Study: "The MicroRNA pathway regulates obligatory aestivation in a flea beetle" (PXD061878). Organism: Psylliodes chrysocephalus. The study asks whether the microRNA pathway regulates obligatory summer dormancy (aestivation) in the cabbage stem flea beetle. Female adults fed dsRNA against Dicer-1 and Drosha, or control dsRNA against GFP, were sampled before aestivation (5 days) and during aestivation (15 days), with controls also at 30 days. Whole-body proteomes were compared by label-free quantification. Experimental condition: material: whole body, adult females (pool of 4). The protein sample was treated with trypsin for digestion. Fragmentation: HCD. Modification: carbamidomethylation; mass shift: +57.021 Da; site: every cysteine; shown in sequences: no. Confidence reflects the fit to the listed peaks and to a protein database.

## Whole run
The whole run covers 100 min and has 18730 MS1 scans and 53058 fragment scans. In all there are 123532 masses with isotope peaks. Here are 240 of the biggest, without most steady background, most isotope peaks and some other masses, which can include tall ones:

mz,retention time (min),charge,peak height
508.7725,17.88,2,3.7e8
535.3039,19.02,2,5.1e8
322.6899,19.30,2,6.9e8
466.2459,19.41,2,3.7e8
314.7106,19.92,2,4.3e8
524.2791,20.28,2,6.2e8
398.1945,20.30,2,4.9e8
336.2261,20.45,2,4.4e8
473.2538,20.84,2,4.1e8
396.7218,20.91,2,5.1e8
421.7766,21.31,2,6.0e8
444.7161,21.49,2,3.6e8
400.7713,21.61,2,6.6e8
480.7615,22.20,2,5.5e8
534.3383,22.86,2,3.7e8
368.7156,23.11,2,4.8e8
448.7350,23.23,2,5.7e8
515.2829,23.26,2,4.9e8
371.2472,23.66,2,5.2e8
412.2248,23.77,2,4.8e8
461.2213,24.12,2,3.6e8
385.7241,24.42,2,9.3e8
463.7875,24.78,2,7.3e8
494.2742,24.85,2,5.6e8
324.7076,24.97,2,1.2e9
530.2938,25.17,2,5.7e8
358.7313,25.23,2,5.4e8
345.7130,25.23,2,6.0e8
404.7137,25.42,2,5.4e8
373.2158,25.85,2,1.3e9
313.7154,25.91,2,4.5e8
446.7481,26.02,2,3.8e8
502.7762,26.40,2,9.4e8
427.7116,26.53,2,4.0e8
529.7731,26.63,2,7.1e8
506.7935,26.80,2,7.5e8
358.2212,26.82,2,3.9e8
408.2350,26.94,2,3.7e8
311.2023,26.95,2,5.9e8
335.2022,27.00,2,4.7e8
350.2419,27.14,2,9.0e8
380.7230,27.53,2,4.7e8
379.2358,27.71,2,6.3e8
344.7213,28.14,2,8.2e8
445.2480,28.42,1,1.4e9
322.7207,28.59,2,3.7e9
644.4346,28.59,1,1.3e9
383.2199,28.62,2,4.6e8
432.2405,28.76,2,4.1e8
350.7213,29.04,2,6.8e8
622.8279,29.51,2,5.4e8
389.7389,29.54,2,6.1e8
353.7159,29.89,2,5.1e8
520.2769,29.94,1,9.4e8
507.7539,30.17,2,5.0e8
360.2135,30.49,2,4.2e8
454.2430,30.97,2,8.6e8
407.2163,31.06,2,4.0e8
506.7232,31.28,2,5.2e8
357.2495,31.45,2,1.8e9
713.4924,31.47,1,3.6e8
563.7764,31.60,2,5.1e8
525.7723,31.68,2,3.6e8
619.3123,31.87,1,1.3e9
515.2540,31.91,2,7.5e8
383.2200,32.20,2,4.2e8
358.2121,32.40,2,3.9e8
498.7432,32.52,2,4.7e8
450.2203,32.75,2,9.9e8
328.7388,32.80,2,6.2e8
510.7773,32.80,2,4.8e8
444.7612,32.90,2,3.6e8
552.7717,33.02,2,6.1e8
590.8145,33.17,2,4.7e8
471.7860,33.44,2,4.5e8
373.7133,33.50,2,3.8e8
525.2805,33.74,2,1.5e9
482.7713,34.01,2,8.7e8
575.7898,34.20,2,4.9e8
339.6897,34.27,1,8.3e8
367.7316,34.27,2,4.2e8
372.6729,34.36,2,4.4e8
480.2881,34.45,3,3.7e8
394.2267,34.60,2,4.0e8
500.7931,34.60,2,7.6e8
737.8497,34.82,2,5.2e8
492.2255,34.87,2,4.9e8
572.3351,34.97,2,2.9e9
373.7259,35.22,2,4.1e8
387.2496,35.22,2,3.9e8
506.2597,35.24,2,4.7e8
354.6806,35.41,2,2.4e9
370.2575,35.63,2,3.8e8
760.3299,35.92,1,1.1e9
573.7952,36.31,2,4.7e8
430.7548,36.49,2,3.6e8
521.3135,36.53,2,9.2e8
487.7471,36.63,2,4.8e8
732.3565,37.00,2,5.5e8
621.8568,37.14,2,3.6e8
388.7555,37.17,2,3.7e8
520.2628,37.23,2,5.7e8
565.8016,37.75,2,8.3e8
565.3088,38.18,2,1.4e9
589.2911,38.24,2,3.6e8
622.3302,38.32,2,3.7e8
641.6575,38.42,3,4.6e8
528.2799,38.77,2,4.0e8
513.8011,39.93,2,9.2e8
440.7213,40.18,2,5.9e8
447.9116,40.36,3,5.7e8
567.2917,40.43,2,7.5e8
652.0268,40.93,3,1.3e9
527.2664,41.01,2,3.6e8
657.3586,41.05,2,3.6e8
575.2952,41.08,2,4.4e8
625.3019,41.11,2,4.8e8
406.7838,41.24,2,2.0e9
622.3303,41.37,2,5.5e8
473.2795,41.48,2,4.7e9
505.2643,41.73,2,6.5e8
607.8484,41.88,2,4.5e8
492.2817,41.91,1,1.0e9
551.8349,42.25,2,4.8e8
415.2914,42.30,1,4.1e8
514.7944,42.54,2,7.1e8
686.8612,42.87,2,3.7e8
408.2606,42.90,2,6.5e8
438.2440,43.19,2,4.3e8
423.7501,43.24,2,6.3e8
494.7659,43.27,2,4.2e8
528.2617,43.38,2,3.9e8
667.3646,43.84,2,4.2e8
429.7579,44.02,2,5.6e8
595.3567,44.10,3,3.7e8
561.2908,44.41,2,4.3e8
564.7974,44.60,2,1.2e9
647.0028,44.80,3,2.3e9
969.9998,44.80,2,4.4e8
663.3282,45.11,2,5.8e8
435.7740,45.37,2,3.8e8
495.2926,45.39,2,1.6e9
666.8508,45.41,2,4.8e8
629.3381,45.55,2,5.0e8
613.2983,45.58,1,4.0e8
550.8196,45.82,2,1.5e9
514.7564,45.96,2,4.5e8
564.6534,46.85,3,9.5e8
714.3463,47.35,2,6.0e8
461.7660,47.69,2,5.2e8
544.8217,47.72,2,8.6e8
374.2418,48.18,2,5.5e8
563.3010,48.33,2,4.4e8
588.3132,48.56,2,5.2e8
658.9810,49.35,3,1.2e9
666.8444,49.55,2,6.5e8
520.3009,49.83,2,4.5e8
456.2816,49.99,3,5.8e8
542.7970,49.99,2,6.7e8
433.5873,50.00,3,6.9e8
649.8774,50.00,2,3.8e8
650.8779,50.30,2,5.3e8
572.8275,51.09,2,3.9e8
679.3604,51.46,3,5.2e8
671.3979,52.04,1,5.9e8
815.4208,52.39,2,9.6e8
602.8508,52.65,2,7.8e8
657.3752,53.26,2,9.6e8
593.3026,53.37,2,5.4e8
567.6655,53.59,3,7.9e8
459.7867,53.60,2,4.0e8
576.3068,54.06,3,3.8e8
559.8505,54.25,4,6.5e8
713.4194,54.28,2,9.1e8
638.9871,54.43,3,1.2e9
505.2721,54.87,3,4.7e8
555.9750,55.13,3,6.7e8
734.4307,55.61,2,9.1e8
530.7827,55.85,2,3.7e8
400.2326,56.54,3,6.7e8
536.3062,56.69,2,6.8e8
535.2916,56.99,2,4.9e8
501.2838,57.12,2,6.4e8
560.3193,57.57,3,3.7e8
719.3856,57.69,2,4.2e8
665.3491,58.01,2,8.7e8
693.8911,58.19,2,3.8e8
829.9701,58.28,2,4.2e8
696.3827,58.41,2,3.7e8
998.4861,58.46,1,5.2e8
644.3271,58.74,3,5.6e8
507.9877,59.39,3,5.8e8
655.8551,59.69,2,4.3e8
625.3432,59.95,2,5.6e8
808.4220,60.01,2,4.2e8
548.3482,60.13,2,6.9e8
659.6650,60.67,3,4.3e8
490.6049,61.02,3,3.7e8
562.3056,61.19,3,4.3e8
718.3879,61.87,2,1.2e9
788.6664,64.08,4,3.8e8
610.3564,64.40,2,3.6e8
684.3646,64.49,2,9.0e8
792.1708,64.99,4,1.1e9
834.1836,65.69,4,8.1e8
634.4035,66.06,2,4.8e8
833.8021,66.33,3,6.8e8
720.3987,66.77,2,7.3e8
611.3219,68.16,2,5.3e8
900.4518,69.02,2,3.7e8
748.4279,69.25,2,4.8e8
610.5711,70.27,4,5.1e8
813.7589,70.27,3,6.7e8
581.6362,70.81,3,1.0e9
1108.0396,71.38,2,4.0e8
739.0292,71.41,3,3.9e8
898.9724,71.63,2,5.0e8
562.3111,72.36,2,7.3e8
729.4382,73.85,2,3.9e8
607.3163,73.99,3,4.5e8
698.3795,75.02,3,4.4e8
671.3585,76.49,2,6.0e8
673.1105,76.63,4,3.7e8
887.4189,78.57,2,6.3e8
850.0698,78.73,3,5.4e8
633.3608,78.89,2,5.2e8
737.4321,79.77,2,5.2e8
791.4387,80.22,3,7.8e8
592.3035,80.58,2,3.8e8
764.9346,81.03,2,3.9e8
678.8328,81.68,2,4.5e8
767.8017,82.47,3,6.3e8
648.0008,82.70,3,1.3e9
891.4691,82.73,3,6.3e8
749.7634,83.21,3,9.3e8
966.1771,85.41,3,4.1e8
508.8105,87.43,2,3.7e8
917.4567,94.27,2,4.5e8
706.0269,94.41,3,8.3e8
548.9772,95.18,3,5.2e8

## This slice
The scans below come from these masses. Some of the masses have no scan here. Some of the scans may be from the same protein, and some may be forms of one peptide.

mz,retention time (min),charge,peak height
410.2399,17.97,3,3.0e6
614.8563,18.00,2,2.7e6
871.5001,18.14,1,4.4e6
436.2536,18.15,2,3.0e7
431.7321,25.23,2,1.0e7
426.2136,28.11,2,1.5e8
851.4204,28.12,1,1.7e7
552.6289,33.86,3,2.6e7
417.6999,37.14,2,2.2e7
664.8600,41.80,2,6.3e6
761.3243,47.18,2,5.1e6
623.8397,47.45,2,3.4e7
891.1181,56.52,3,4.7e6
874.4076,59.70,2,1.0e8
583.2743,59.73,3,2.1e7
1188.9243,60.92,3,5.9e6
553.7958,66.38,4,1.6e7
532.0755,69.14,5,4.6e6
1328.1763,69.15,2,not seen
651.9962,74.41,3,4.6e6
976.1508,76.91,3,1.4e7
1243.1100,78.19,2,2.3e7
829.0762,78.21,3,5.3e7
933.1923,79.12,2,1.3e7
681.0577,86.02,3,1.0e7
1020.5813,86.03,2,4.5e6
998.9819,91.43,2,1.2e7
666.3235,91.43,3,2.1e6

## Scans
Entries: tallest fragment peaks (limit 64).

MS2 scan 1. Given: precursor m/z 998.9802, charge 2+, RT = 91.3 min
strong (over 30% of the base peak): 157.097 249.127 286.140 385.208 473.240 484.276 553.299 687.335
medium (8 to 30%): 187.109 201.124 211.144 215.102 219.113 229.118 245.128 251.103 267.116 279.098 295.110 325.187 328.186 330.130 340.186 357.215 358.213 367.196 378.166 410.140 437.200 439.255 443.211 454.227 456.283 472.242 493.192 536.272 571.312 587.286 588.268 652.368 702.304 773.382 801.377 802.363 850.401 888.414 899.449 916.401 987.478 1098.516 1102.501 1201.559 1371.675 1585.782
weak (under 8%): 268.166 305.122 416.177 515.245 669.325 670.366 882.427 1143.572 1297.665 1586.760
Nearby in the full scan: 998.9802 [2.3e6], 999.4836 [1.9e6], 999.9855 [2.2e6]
What it could be:
- GVEVVSVNDPFLDVDYMV, very strong, 99%
Peak identities:
* 157.097 = b2
* 187.109 = internal VS
* 201.124 = internal VE-CO
* 215.102 = internal DV
* 229.118 = internal VE
* 245.128 = internal PF
* 249.127 = y2
* 251.103 = internal DY-CO
* 267.116 = internal YM-CO
* 279.098 = internal DY
* 286.140 = b3
* 295.110 = internal YM
* 328.186 = internal VEV
* 330.130 = internal DVD
* 357.215 = a4
* 358.213 = internal PFL
* 367.196 = b4-H2O
* 378.166 = internal VDY
* 385.208 = b4
* 410.140 = internal DYM
* 416.177 = internal SVND
* 443.211 = internal LDVD
* 456.283 = a5
* 473.240 = internal DPFL
* 484.276 = b5
* 493.192 = internal DVDY
* 553.299 = b6-H2O
* 571.312 = b6
* 652.368 = b7-H2O
* 687.335 = internal PFLDVD
* 882.427 = b9-NH3
* 899.449 = b9
* 1098.516 = y9
* 1143.572 = b11
* 1371.675 = b13
* 1585.782 = b15

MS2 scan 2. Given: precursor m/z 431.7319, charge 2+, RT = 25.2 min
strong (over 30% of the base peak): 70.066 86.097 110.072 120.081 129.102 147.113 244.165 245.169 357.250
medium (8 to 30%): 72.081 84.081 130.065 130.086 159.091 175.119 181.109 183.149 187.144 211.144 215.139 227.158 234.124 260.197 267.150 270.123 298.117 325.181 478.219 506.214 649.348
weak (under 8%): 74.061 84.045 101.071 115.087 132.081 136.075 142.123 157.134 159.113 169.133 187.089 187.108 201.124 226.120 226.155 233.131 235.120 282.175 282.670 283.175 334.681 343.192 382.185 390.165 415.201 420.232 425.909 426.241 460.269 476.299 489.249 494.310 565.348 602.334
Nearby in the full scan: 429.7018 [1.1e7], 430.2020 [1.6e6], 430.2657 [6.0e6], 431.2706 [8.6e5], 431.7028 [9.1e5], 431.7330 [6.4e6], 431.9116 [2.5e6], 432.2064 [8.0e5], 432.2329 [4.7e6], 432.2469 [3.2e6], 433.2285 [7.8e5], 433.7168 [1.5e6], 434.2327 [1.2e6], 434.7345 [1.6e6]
What it could be:
- (-17.03)-QWAHPIK, very strong, 99%
Peak identities:
* 70.066 = immonium P
* 84.045 = a1
* 84.081 = immonium K-NH3
* 86.097 = immonium L/I
* 101.071 = immonium Q
* 110.072 = immonium H
* 129.102 = y1-H2O
* 130.086 = y1-NH3
* 147.113 = y1
* 159.091 = immonium W
* 260.197 = y2
* 270.123 = a2
* 283.175 = y5++
* 298.117 = b2
* 357.250 = y3
* 476.299 = y4-H2O
* 478.219 = a4
* 494.310 = y4
* 506.214 = b4
* 565.348 = y5

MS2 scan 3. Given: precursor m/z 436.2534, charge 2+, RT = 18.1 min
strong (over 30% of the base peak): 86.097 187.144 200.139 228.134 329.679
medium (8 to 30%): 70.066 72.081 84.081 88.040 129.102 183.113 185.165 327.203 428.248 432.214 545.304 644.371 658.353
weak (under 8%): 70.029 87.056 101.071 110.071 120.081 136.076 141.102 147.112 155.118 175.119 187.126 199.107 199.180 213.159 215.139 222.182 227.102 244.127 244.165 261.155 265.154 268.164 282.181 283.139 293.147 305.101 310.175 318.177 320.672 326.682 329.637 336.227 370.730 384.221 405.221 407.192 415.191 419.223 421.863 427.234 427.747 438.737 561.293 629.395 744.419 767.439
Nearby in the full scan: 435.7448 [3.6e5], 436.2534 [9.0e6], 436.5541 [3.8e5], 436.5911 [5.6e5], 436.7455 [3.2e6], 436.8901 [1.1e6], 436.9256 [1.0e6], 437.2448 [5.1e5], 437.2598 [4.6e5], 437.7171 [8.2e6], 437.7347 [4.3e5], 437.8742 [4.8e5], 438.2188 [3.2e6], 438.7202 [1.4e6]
What it could be:
- NLVINGNK, very strong, 99%
Peak identities:
* 72.081 = immonium V
* 84.081 = immonium K-NH3
* 86.097 = immonium L/I
* 87.056 = a1
* 129.102 = y1-H2O
* 147.112 = y1
* 185.165 = internal LV-CO
* 200.139 = a2
* 213.159 = internal LV
* 228.134 = b2
* 244.127 = y2-NH3
* 261.155 = y2
* 310.175 = b3-NH3
* 318.177 = y3
* 327.203 = b3
* 384.221 = internal VING
* 415.191 = y4-NH3
* 545.304 = y5
* 644.371 = y6

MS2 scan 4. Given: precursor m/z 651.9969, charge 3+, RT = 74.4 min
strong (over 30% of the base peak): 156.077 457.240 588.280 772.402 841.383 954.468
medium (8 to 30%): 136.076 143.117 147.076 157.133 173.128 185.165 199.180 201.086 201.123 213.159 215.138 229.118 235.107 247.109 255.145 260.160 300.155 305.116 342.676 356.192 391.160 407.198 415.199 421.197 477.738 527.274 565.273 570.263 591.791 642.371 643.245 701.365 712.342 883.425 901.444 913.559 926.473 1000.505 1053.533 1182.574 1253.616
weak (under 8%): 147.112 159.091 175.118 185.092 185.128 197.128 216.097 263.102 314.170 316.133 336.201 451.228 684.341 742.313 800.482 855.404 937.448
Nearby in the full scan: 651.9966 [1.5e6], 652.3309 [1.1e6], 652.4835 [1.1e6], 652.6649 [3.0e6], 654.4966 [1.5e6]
What it could be:
- VVHDNFEIVEALMTTVH, very strong, 99%
Peak identities:
* 156.077 = y1
* 157.133 = internal AL-CO
* 173.128 = internal TV-CO
* 185.128 = internal AL
* 185.165 = internal IV-CO
* 201.086 = internal EA
* 201.123 = internal TV
* 213.159 = internal IV
* 229.118 = internal VE
* 255.145 = y2
* 300.155 = internal VEA
* 314.170 = internal EAL
* 336.201 = b3
* 356.192 = y3
* 391.160 = internal NFE
* 421.197 = b7++
* 451.228 = b4
* 457.240 = y4
* 477.738 = b8++
* 527.274 = b9++
* 565.273 = b5
* 588.280 = y5
* 591.791 = b10++
* 684.341 = a6
* 701.365 = y6
* 712.342 = b6
* 772.402 = y7
* 841.383 = b7
* 883.425 = y8-H2O
* 901.444 = y8
* 926.473 = a8
* 937.448 = b8-NH3
* 954.468 = b8
* 1000.505 = y9
* 1053.533 = b9
* 1182.574 = b10
* 1253.616 = b11

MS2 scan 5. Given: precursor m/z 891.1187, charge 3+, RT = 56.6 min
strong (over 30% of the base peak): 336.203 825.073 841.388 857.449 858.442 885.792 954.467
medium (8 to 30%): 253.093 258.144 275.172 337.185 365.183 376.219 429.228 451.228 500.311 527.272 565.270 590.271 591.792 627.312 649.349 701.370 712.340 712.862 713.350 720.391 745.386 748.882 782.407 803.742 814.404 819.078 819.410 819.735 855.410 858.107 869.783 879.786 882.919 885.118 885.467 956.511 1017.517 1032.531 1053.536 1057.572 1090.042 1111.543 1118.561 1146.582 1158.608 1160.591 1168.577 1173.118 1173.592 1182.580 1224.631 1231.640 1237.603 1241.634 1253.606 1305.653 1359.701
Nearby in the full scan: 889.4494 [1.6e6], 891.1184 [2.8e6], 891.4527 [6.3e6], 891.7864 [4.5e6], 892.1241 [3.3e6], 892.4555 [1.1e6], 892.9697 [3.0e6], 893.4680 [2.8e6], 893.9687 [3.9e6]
Against scan 4, this peptide measures about 717.37 Da heavier. Recurring here: scan 4's b6, b7, b8, b9, b9++, b10, b10++ and b11. Shifted by that mass: scan 4's y5 to 1305.653 (y12 here).
What it could be:
- VVHDNFEIVEALM(+15.99)TTVHATTATQK, very strong, 99%
Peak identities:
* 253.093 = internal HD
* 258.144 = y2-NH3
* 275.172 = y2
* 336.203 = b3
* 376.219 = y3
* 429.228 = y8++
* 451.228 = b4
* 527.272 = b9++
* 565.270 = b5
* 591.792 = b10++
* 627.312 = b11++
* 649.349 = y6
* 712.340 = b6
* 720.391 = y7
* 745.386 = y14++
* 825.073 = y22+++
* 841.388 = b7
* 857.449 = y8
* 869.783 = precursor-CH4SO+++
* 885.118 = precursor-H2O+++
* 954.467 = b8
* 956.511 = y9
* 1053.536 = b9
* 1057.572 = y10
* 1158.608 = y11
* 1168.577 = y21++
* 1182.580 = b10
* 1253.606 = b11
* 1305.653 = y12
Probable co-eluting peptide: QPGVIDSHLVMHQLTCNGVLEGIR, 3+, precursor 891.79. Ions: y9 1017.517, y10 1118.561, y11 1231.640, y12 1359.701

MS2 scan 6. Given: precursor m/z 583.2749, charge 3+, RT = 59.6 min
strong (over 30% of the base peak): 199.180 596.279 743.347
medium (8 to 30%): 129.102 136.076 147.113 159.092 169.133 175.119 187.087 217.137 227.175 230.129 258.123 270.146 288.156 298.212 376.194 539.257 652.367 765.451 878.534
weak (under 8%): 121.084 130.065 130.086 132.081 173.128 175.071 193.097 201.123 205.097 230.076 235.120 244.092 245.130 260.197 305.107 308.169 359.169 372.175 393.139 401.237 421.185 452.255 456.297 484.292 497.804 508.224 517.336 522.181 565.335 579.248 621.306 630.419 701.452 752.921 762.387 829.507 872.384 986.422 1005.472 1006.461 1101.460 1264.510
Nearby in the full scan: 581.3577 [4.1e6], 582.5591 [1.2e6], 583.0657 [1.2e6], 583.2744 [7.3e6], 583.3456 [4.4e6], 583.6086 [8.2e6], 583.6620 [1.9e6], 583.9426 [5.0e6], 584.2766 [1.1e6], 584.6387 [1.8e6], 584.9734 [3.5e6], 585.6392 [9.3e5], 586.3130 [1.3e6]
What it could be:
- LIAWYDNEFGYSNR, very strong, 99%
Peak identities:
* 136.076 = immonium Y
* 159.092 = immonium W
* 175.119 = y1
* 199.180 = a2
* 205.097 = internal FG
* 227.175 = b2
* 230.076 = internal DN
* 230.129 = internal AW-CO
* 244.092 = internal NE
* 258.123 = internal AW
* 298.212 = b3
* 359.169 = y3-NH3
* 372.175 = y6++
* 376.194 = y3
* 393.139 = internal YDN
* 421.185 = internal AWY
* 456.297 = a4
* 484.292 = b4
* 522.181 = internal YDNE
* 539.257 = y4
* 579.248 = y5-NH3
* 596.279 = y5
* 743.347 = y6
* 762.387 = b6
* 872.384 = y7
* 1005.472 = b8
* 1101.460 = y9

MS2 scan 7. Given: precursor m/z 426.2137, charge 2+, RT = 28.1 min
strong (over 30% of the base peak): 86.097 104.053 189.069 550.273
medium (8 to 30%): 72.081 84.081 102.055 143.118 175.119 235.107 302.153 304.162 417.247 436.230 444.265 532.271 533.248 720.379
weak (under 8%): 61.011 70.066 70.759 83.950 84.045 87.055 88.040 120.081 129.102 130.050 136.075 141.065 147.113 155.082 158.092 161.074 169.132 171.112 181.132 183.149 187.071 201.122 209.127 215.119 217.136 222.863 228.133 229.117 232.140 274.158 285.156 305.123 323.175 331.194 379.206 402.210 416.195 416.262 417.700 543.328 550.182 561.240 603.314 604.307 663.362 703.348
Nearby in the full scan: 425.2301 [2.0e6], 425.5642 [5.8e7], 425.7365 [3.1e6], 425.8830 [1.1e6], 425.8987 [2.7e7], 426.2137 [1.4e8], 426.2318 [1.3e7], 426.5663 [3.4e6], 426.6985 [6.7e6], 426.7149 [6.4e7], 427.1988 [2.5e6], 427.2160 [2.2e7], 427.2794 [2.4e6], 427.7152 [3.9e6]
What it could be:
- MGINGFGR, very strong, 99%
Peak identities:
* 86.097 = immonium L/I
* 87.055 = immonium N
* 104.053 = immonium M
* 120.081 = immonium F
* 143.118 = internal GI-CO
* 158.092 = y1-NH3
* 161.074 = a2
* 171.112 = internal GI
* 175.119 = y1
* 189.069 = b2
* 228.133 = internal IN
* 232.140 = y2
* 274.158 = a3
* 285.156 = internal GIN
* 302.153 = b3
* 379.206 = y3
* 416.195 = b4
* 417.700 = precursor-NH3++
* 436.230 = y4
* 533.248 = y5-NH3
* 550.273 = y5
* 663.362 = y6
* 703.348 = y7-NH3
* 720.379 = y7
Probable co-eluting peptide: KLAMVEADLER, 3+, precursor 425.56. Ions: y2 304.162, y3 417.247, b4 444.265, y4 532.271, b5 543.328

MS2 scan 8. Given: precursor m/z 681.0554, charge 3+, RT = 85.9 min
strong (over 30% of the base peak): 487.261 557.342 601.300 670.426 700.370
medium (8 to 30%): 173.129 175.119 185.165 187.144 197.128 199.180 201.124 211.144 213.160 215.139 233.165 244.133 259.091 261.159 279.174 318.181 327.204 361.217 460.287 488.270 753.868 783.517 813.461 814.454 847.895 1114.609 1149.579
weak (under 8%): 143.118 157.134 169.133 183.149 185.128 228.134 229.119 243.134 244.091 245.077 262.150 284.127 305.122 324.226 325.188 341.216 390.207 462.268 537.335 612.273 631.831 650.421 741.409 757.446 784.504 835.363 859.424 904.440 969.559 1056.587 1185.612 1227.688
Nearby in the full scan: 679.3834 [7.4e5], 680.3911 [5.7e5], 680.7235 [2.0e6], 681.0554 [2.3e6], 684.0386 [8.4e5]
What it could be:
- FLGLGIVGVEELLVNPSQR picked at isotope +1, very strong, 99%
Peak identities:
* 175.119 = y1
* 228.134 = internal GLG
* 233.165 = a2
* 244.133 = y4++
* 261.159 = b2
* 318.181 = b3
* 327.204 = internal LVN
* 341.216 = internal LGLG
* 390.207 = y3
* 487.261 = y4
* 601.300 = y5
* 700.370 = y6
* 757.446 = b8
* 813.461 = y7
* 1114.609 = b11
* 1227.688 = b12

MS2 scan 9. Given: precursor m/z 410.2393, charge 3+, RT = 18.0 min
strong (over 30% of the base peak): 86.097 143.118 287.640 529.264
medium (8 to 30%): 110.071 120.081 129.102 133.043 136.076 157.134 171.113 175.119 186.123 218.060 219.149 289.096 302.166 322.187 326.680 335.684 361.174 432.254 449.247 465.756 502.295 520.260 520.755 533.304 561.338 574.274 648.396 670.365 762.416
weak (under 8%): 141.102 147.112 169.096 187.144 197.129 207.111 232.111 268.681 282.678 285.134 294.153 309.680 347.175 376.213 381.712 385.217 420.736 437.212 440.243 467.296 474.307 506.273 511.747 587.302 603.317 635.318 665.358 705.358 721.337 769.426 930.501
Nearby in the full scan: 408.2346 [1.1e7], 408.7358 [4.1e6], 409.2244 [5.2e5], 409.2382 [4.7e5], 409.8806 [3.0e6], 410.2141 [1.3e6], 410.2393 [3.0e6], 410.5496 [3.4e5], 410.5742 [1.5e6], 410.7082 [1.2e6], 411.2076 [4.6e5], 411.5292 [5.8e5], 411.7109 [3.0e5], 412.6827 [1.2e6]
What it could be:
- LGKPAPYNQIK, very strong, 99%
Peak identities:
* 86.097 = immonium L/I
* 129.102 = y1-H2O
* 136.076 = immonium Y
* 141.102 = b3-H2O++
* 143.118 = a2
* 147.112 = y1
* 171.113 = b2
* 282.678 = b6++
* 381.712 = y6++
* 465.756 = y8++
* 467.296 = b5
* 502.295 = y4
* 665.358 = y5
* 762.416 = y6
* 930.501 = y8
Probable co-eluting peptide: GLCGAVHTSVAR, 3+, precursor 409.88. Ions: y1 175.119, y4 432.254, y5 533.304, y6 670.365, y7 769.426

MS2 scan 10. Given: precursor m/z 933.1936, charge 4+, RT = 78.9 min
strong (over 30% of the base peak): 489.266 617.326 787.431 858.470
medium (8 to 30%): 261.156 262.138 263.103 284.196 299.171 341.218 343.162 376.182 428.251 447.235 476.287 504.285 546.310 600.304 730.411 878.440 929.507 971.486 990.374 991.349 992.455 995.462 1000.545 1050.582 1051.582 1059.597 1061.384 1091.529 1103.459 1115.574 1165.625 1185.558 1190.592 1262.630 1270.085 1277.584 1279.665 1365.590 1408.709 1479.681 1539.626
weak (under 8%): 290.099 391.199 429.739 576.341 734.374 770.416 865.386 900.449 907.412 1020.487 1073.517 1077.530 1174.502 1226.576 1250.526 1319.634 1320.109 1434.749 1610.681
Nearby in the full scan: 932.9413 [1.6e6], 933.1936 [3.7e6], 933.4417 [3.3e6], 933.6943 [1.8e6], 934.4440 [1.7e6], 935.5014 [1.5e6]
What it could be:
- GILGYTEEEVVSSDFISDDHSSVFDAAAGIQLNDK picked at isotope +1, very strong, 99%
Peak identities:
* 262.138 = y2
* 263.103 = internal DF
* 284.196 = b3
* 290.099 = internal SSD
* 299.171 = internal GIQ
* 341.218 = b4
* 343.162 = internal LND
* 376.182 = y3
* 429.739 = y8++
* 476.287 = a5
* 489.266 = y4
* 504.285 = b5
* 600.304 = y5-NH3
* 617.326 = y5
* 730.411 = y6
* 734.374 = b7
* 787.431 = y7
* 858.470 = y8
* 929.507 = y9
* 992.455 = b9
* 995.462 = y19++
* 1000.545 = y10
* 1073.517 = b10-H2O
* 1091.529 = b10
* 1115.574 = y11
* 1190.592 = b11
* 1226.576 = y23++
* 1262.630 = y12
* 1270.085 = y24++
* 1319.634 = y25++
* 1479.681 = b14

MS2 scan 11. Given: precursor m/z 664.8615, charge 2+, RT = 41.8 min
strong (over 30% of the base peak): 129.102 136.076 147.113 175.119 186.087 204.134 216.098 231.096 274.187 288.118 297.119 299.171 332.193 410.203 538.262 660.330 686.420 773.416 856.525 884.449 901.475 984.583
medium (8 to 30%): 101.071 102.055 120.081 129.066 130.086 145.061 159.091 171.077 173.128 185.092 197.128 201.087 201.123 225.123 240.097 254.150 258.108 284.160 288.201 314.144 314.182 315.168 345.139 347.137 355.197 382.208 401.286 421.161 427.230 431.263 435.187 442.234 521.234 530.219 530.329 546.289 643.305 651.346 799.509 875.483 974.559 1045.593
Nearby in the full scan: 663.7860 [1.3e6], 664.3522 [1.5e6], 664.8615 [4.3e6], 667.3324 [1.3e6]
What it could be:
- SGAEQGIGVELIR, very strong, 99%
Peak identities:
* 101.071 = immonium Q
* 102.055 = immonium E
* 145.061 = b2
* 175.119 = y1
* 216.098 = b3
* 240.097 = internal GAE-H2O
* 258.108 = internal GAE
* 288.201 = y2
* 345.139 = b4
* 401.286 = y3
* 530.219 = b6
* 530.329 = y4
* 643.305 = b7
* 686.420 = y6
* 799.509 = y7
* 856.525 = y8
* 984.583 = y9
Probable co-eluting peptide: QLGQQLNDVQGK, 2+, precursor 664.35. Ions: y1 147.113, y2 204.134, b3 299.171, y3 332.193, b4 427.230, y4 431.263, y5 546.289, y6 660.330, y7 773.416, y8 901.475

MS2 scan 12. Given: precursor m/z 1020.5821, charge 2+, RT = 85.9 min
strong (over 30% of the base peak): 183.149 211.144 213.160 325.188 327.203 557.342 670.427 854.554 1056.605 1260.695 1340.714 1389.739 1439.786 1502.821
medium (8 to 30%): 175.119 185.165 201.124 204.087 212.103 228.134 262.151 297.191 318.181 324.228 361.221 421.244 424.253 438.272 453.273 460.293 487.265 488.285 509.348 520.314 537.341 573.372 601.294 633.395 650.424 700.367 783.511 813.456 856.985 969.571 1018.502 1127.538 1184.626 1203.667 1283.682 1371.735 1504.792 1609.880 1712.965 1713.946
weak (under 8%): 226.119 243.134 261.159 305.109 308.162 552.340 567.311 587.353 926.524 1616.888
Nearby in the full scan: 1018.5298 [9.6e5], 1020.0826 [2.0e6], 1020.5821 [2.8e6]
What it could be:
- FLGLGIVGVEELLVNPSQR, very strong, 99%
Peak identities:
* 175.119 = y1
* 261.159 = b2
* 318.181 = b3
* 460.293 = a5
* 487.265 = y4
* 488.285 = b5
* 601.294 = y5
* 700.367 = y6
* 813.456 = y7
* 1184.626 = y10
* 1283.682 = y11
* 1340.714 = y12
* 1439.786 = y13
* 1609.880 = y15
Probable co-eluting peptide: VLNPIIEGFSDAILPVVSR, 2+, precursor 1020.08. Ions: b2 213.160, y2 262.151, b3 327.203, y3 361.221, b4 424.253, b5 537.341, y5 557.342, b6 650.424, y6 670.427, y7 783.511, y9 969.571, y10 1056.605, y11 1203.667, y12 1260.695, y13 1389.739, y14 1502.821, y16 1712.965

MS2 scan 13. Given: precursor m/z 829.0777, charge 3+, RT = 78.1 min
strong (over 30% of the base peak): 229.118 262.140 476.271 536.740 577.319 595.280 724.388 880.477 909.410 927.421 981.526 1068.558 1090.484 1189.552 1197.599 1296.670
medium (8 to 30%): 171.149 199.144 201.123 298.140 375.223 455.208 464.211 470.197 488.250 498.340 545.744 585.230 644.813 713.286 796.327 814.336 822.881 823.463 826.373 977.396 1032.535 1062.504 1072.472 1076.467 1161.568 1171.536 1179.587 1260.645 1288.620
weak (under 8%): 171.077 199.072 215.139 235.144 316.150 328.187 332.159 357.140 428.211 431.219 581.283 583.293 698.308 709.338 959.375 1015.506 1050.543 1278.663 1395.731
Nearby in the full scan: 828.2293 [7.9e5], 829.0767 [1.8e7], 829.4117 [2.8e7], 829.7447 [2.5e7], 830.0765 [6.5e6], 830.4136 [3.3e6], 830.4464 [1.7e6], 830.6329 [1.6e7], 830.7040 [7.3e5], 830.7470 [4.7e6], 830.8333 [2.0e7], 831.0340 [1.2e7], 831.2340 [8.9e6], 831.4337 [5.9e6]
What it could be:
- IPWGEDGATYVVESTGVFTTIDK, very strong, 98%
Peak identities:
* 171.149 = internal VV-CO
* 199.144 = internal VV
* 201.123 = internal VE-CO
* 215.139 = internal TI
* 229.118 = internal VE
* 262.140 = y2
* 298.140 = internal VES-H2O
* 316.150 = internal VES
* 328.187 = internal VVE
* 375.223 = y3
* 476.271 = y4
* 577.319 = y5
* 583.293 = b5
* 585.230 = internal PWGED
* 698.308 = b6
* 724.388 = y6
* 823.463 = y7
* 826.373 = b8
* 880.477 = y8
* 909.410 = b9-H2O
* 927.421 = b9
* 981.526 = y9
* 1050.543 = y10-H2O
* 1068.558 = y10
* 1072.472 = b10-H2O
* 1090.484 = b10
* 1171.536 = b11-H2O
* 1179.587 = y11-H2O
* 1189.552 = b11
* 1197.599 = y11
* 1278.663 = y12-H2O
* 1288.620 = b12
* 1296.670 = y12
* 1395.731 = y13

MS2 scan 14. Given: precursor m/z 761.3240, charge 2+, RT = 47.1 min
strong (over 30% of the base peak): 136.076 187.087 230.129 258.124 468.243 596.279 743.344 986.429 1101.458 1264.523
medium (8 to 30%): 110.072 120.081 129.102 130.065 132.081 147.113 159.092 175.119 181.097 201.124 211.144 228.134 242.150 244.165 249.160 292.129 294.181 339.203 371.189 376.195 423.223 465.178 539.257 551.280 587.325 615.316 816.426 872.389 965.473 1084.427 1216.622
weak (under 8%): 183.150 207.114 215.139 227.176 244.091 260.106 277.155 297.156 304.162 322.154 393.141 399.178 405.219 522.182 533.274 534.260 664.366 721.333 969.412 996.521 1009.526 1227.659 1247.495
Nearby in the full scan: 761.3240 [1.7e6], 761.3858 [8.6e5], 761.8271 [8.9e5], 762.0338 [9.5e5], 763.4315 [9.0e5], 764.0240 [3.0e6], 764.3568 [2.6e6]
Relative to scan 6, this peptide measures about 226.17 Da lighter. Shared peaks include scan 6's y1, y3, y4, y5, y6, y7 and y9. Moved by the same mass: that scan's b4 to 258.124 (b2 here).
What it could be:
- AWYDNEFGYSNR, very strong, 99%
Peak identities:
* 120.081 = immonium F
* 136.076 = immonium Y
* 159.092 = immonium W
* 175.119 = y1
* 230.129 = a2
* 244.091 = internal NE
* 258.124 = b2
* 376.195 = y3
* 393.141 = internal YDN
* 465.178 = internal WYD
* 522.182 = internal YDNE
* 539.257 = y4
* 596.279 = y5
* 743.344 = y6
* 872.389 = y7
* 969.412 = y8-NH3
* 986.429 = y8
* 1084.427 = y9-NH3
* 1101.458 = y9
* 1247.495 = y10-NH3
* 1264.523 = y10

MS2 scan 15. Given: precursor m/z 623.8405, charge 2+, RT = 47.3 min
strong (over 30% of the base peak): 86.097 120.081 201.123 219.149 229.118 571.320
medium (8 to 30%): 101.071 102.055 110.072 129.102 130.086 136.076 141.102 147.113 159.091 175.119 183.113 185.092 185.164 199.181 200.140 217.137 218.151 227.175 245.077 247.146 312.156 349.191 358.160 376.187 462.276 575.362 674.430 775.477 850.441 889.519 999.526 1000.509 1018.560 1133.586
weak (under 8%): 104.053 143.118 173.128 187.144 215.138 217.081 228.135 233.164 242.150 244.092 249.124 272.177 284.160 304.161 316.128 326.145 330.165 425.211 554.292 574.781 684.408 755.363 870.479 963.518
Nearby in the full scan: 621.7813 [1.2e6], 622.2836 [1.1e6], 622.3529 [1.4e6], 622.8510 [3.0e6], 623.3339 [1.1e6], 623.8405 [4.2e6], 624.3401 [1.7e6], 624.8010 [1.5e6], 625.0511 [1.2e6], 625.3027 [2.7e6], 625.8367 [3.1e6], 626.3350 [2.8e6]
What it could be:
- LDENTVLIMAK, very strong, 99%
Peak identities:
* 86.097 = immonium L/I
* 102.055 = immonium E
* 104.053 = immonium M
* 129.102 = y1-H2O
* 130.086 = y1-NH3
* 147.113 = y1
* 199.181 = internal LI-CO
* 200.140 = y2-H2O
* 201.123 = a2
* 217.081 = internal DE-CO
* 218.151 = y2
* 227.175 = internal LI
* 229.118 = b2
* 244.092 = internal EN
* 245.077 = internal DE
* 330.165 = a3
* 349.191 = y3
* 358.160 = b3
* 462.276 = y4
* 575.362 = y5
* 674.430 = y6
* 775.477 = y7
* 889.519 = y8
* 1018.560 = y9
* 1133.586 = y10

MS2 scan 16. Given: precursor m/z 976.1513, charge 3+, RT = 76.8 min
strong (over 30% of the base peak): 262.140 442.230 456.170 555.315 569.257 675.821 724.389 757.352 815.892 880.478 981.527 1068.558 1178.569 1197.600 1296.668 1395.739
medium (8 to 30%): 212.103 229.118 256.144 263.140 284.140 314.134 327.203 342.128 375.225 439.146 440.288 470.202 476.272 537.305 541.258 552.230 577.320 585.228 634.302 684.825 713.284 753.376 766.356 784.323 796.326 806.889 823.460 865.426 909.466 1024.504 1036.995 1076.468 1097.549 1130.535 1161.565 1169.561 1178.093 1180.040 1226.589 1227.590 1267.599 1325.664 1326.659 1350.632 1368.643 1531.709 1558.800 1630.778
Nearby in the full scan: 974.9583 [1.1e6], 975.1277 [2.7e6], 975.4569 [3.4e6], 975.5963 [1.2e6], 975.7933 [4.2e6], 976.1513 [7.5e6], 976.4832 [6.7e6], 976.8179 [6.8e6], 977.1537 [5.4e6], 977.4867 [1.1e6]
Relative to scan 13, this peptide measures about 441.22 Da heavier. The peaks in common include that scan's y6, y7, y8, y9, y10, y11, y12 and y13. Shifted by that mass: that scan's b5 to 1024.504 (b9 here), b8 to 1267.599 (b12 here), b9 to 1368.643 (b13 here), b10 to 1531.709 (b14 here), b11 to 1630.778 (b15 here).
What it could be:
- DPTKIPWGEDGATYVVESTGVFTTIDK, very strong, 99%
Peak identities:
* 229.118 = internal VE
* 256.144 = internal PW-CO
* 262.140 = y2
* 263.140 = internal YV
* 284.140 = internal PW
* 314.134 = b3
* 327.203 = internal PTK
* 375.225 = y3
* 440.288 = internal PTKI
* 442.230 = b4
* 470.202 = internal PWGE
* 476.272 = y4
* 537.305 = b5-H2O
* 555.315 = b5
* 577.320 = y5
* 585.228 = internal PWGED
* 634.302 = b12++
* 675.821 = b13-H2O++
* 684.825 = b13++
* 724.389 = y6
* 757.352 = b14-H2O++
* 766.356 = b14++
* 806.889 = b15-H2O++
* 815.892 = b15++
* 823.460 = y7
* 865.426 = b16++
* 880.478 = y8
* 981.527 = y9
* 1024.504 = b9
* 1068.558 = y10
* 1197.600 = y11
* 1267.599 = b12
* 1296.668 = y12
* 1350.632 = b13-H2O
* 1368.643 = b13
* 1395.739 = y13
* 1531.709 = b14
* 1558.800 = y14
* 1630.778 = b15

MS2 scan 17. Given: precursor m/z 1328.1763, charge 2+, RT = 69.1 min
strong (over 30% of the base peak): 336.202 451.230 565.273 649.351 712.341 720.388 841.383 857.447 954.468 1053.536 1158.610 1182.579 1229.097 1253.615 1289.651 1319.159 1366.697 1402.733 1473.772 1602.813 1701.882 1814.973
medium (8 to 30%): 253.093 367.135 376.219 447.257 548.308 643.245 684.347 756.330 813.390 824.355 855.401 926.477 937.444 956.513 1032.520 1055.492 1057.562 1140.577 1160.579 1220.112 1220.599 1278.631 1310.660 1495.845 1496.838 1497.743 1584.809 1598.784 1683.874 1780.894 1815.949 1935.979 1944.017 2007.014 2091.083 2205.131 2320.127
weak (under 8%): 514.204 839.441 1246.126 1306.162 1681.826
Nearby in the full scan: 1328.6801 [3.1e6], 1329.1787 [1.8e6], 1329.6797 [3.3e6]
Relative to scan 5, the neutral mass is about 16.00 Da lighter. Recurring here: scan 5's b11, y3, y6, y7, y8, y9, y10 and y11. Shifted by that mass, divided by the ion's charge: scan 5's y12 to 1289.651, y21++ to 1160.579.
What it could be:
- VVHDNFEIVEALMTTVHATTATQK, very strong, 99%
Peak identities:
* 253.093 = internal HD
* 336.202 = b3
* 367.135 = internal HDN
* 376.219 = y3
* 447.257 = y4
* 451.230 = b4
* 514.204 = internal HDNF
* 548.308 = y5
* 565.273 = b5
* 649.351 = y6
* 684.347 = a6
* 712.341 = b6
* 720.388 = y7
* 813.390 = a7
* 824.355 = b7-NH3
* 839.441 = y8-H2O
* 841.383 = b7
* 857.447 = y8
* 926.477 = a8
* 937.444 = b8-NH3
* 954.468 = b8
* 956.513 = y9
* 1053.536 = b9
* 1057.562 = y10
* 1140.577 = b21++
* 1158.610 = y11
* 1160.579 = y21++
* 1182.579 = b10
* 1220.112 = y22-H2O++
* 1220.599 = y22-NH3++
* 1229.097 = y22++
* 1246.126 = b23-H2O++
* 1253.615 = b11
* 1278.631 = y23++
* 1289.651 = y12
* 1319.159 = precursor-H2O++
* 1366.697 = b12
* 1402.733 = y13
* 1473.772 = y14
* 1497.743 = b13
* 1584.809 = y15-H2O
* 1598.784 = b14
* 1602.813 = y15
* 1681.826 = b15-H2O
* 1683.874 = y16-H2O
* 1701.882 = y16
* 1780.894 = b16-H2O
* 1814.973 = y17
* 1935.979 = b17
* 1944.017 = y18
* 2007.014 = b18
* 2091.083 = y19
* 2205.131 = y20

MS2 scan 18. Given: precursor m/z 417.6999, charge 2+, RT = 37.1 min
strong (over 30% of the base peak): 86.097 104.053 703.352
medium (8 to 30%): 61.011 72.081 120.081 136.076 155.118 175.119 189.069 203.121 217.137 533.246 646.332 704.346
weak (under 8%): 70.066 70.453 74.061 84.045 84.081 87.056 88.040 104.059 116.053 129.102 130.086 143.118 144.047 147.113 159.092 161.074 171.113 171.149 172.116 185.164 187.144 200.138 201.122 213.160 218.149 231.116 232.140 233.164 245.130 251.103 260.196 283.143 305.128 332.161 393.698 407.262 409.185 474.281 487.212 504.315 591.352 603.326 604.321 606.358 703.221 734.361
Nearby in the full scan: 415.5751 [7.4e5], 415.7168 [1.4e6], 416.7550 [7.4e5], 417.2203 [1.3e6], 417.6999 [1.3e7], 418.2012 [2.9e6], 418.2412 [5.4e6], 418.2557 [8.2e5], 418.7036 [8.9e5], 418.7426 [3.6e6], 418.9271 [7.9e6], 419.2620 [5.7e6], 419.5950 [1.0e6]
Against scan 7, this peptide measures about 17.03 Da lighter. The peaks in common include scan 7's b2, y1 and y2. Shifted by that mass: that scan's y5 to 533.246, y6 to 646.332, y7 to 703.352.
What it could be:
- MGIN(-17.03)GFGR, moderate, 65%
Peak identities:
* 86.097 = immonium L/I
* 104.053 = immonium M
* 120.081 = immonium F
* 143.118 = internal GI-CO
* 161.074 = a2
* 171.113 = internal GI
* 175.119 = y1
* 189.069 = b2
* 232.140 = y2
* 409.185 = precursor-NH3++
* 533.246 = y5
* 646.332 = y6
* 703.352 = y7

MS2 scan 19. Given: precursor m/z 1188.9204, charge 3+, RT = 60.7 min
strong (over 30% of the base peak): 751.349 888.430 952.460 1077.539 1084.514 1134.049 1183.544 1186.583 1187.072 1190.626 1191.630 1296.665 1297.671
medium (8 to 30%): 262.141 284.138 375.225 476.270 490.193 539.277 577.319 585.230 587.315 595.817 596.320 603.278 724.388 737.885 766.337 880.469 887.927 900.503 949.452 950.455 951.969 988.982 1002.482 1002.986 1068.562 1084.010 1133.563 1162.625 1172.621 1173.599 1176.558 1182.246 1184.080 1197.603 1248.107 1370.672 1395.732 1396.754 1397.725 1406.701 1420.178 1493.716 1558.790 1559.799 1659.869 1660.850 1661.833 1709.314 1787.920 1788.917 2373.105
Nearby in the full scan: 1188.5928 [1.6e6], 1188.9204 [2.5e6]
What it could be:
- VHNERDPTKIPWGEDGATYVVESTGVFTTIDK picked at isotope +3, very strong, 99%
Peak identities:
* 262.141 = y2
* 284.138 = internal PW
* 375.225 = y3
* 476.270 = y4
* 539.277 = b9++
* 577.319 = y5
* 585.230 = internal PWGED
* 587.315 = b10-NH3++
* 595.817 = b10++
* 596.320 = b10++ iso1
* 724.388 = y6
* 751.349 = b6
* 880.469 = y8
* 887.927 = b15++
* 888.430 = b15++ iso1
* 949.452 = b8
* 950.455 = b8 iso1
* 951.969 = b17++
* 1002.482 = b18++
* 1002.986 = b18++ iso1
* 1068.562 = y10
* 1077.539 = b9
* 1084.010 = b19++
* 1084.514 = b19++ iso1
* 1133.563 = b20++
* 1162.625 = a10
* 1172.621 = b10-H2O
* 1173.599 = b10-NH3
* 1182.246 = precursor-NH3+++
* 1186.583 = y22++
* 1190.626 = b10
* 1191.630 = b10 iso1
* 1197.603 = y11
* 1296.665 = y12
* 1297.671 = y12 iso1
* 1395.732 = y13
* 1558.790 = y14
* 1559.799 = y14 iso1
* 1659.869 = y15
* 1787.920 = y17
* 1788.917 = y17 iso1

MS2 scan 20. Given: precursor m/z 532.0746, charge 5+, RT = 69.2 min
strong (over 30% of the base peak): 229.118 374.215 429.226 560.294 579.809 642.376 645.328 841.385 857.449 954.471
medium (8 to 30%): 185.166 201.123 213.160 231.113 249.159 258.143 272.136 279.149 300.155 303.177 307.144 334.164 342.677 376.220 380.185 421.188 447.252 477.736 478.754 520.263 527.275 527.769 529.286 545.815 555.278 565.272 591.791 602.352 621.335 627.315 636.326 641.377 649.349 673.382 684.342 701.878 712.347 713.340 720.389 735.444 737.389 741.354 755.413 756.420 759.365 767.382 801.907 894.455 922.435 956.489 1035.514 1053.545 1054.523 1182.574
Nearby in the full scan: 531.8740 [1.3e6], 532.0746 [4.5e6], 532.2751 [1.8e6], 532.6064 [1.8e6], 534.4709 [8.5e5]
What it could be:
- VVHDNFEIVEALMTTVHATTATQK picked at isotope +1, very strong, 99%
Peak identities:
* 185.166 = internal IV-CO
* 201.123 = internal TV
* 213.160 = internal IV
* 229.118 = internal VE
* 258.143 = y2-NH3
* 300.155 = internal VEA
* 376.220 = y3
* 421.188 = b7++
* 429.226 = y8++
* 447.252 = y4
* 477.736 = b8++
* 478.754 = y9++
* 527.275 = b9++
* 529.286 = y10++
* 565.272 = b5
* 579.809 = y11++
* 591.791 = b10++
* 627.315 = b11++
* 636.326 = y12-H2O++
* 645.328 = y12++
* 649.349 = y6
* 684.342 = a6
* 701.878 = y13++
* 712.347 = b6
* 720.389 = y7
* 737.389 = y14++
* 801.907 = y15++
* 841.385 = b7
* 857.449 = y8
* 954.471 = b8
* 1035.514 = b9-H2O
* 1053.545 = b9
* 1054.523 = b19++
* 1182.574 = b10

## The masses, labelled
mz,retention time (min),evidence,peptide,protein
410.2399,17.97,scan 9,LGKPAPYNQIK,a variant or close relative of Glyceraldehyde-3-phosphate dehydrogenase (A0A9P0CV10)
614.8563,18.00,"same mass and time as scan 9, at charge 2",LGKPAPYNQIK,a variant or close relative of Glyceraldehyde-3-phosphate dehydrogenase (A0A9P0CV10)
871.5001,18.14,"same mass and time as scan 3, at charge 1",NLVINGNK,Glyceraldehyde-3-phosphate dehydrogenase (A0A9P0CV10)
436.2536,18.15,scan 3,NLVINGNK,Glyceraldehyde-3-phosphate dehydrogenase (A0A9P0CV10)
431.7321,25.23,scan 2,(-17.03)-QWAHPIK,V-type proton ATPase subunit (A0A9P0GJN0)
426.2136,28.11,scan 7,MGINGFGR,Glyceraldehyde-3-phosphate dehydrogenase (A0A9P0CV10)
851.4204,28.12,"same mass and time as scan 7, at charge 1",MGINGFGR,Glyceraldehyde-3-phosphate dehydrogenase (A0A9P0CV10)
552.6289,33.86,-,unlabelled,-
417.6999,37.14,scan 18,MGIN(-17.03)GFGR (uncertain),"Glyceraldehyde-3-phosphate dehydrogenase (A0A9P0CV10), if the peptide is right"
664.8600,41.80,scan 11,SGAEQGIGVELIR,Uncharacterized protein (A0A9P0D805)
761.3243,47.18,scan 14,AWYDNEFGYSNR,Glyceraldehyde-3-phosphate dehydrogenase (A0A9P0CV10)
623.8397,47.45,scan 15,LDENTVLIMAK,V-type proton ATPase subunit (A0A9P0GJN0)
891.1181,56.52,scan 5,VVHDNFEIVEALM(+15.99)TTVHATTATQK,Glyceraldehyde-3-phosphate dehydrogenase (A0A9P0CV10)
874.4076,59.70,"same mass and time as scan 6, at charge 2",LIAWYDNEFGYSNR,Glyceraldehyde-3-phosphate dehydrogenase (A0A9P0CV10)
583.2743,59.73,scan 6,LIAWYDNEFGYSNR,Glyceraldehyde-3-phosphate dehydrogenase (A0A9P0CV10)
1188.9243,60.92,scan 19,VHNERDPTKIPWGEDGATYVVESTGVFTTIDK picked at isotope +3,Glyceraldehyde-3-phosphate dehydrogenase (A0A9P0CV10)
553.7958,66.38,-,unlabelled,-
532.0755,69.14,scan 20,VVHDNFEIVEALMTTVHATTATQK picked at isotope +1,Glyceraldehyde-3-phosphate dehydrogenase (A0A9P0CV10)
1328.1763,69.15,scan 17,VVHDNFEIVEALMTTVHATTATQK,Glyceraldehyde-3-phosphate dehydrogenase (A0A9P0CV10)
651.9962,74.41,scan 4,VVHDNFEIVEALMTTVH,Glyceraldehyde-3-phosphate dehydrogenase (A0A9P0CV10)
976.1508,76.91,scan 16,DPTKIPWGEDGATYVVESTGVFTTIDK,Glyceraldehyde-3-phosphate dehydrogenase (A0A9P0CV10)
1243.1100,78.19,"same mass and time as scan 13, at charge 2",IPWGEDGATYVVESTGVFTTIDK,Glyceraldehyde-3-phosphate dehydrogenase (A0A9P0CV10)
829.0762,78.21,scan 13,IPWGEDGATYVVESTGVFTTIDK,Glyceraldehyde-3-phosphate dehydrogenase (A0A9P0CV10)
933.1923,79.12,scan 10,GILGYTEEEVVSSDFISDDHSSVFDAAAGIQLNDK picked at isotope +1,Glyceraldehyde-3-phosphate dehydrogenase (A0A9P0CV10)
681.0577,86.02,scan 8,FLGLGIVGVEELLVNPSQR picked at isotope +1,Uncharacterized protein (A0A9P0D805)
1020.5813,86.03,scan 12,FLGLGIVGVEELLVNPSQR,Uncharacterized protein (A0A9P0D805)
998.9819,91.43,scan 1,GVEVVSVNDPFLDVDYMV,Glyceraldehyde-3-phosphate dehydrogenase (A0A9P0CV10)
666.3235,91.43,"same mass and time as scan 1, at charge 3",GVEVVSVNDPFLDVDYMV,Glyceraldehyde-3-phosphate dehydrogenase (A0A9P0CV10)

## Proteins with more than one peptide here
- Scans 1, 3, 4, 5, 6, 7, 9, 10, 13, 14, 16, 17, 19 and 20: 12 peptides of Glyceraldehyde-3-phosphate dehydrogenase (PSYICH_LOCUS6819, A0A9P0CV10) or of its close relatives. Scan 18 may belong here too.
- Scans 2 and 15: 2 peptides of V-type proton ATPase subunit (PSYICH_LOCUS13725, A0A9P0GJN0). These scans cover residues 66-83 of its 85 residues.
- Scans 8, 11 and 12: 2 peptides of Uncharacterized protein (PSYICH_LOCUS13660, A0A9P0D805). These scans cover residues 177-189 and 443-461 of its 900 residues.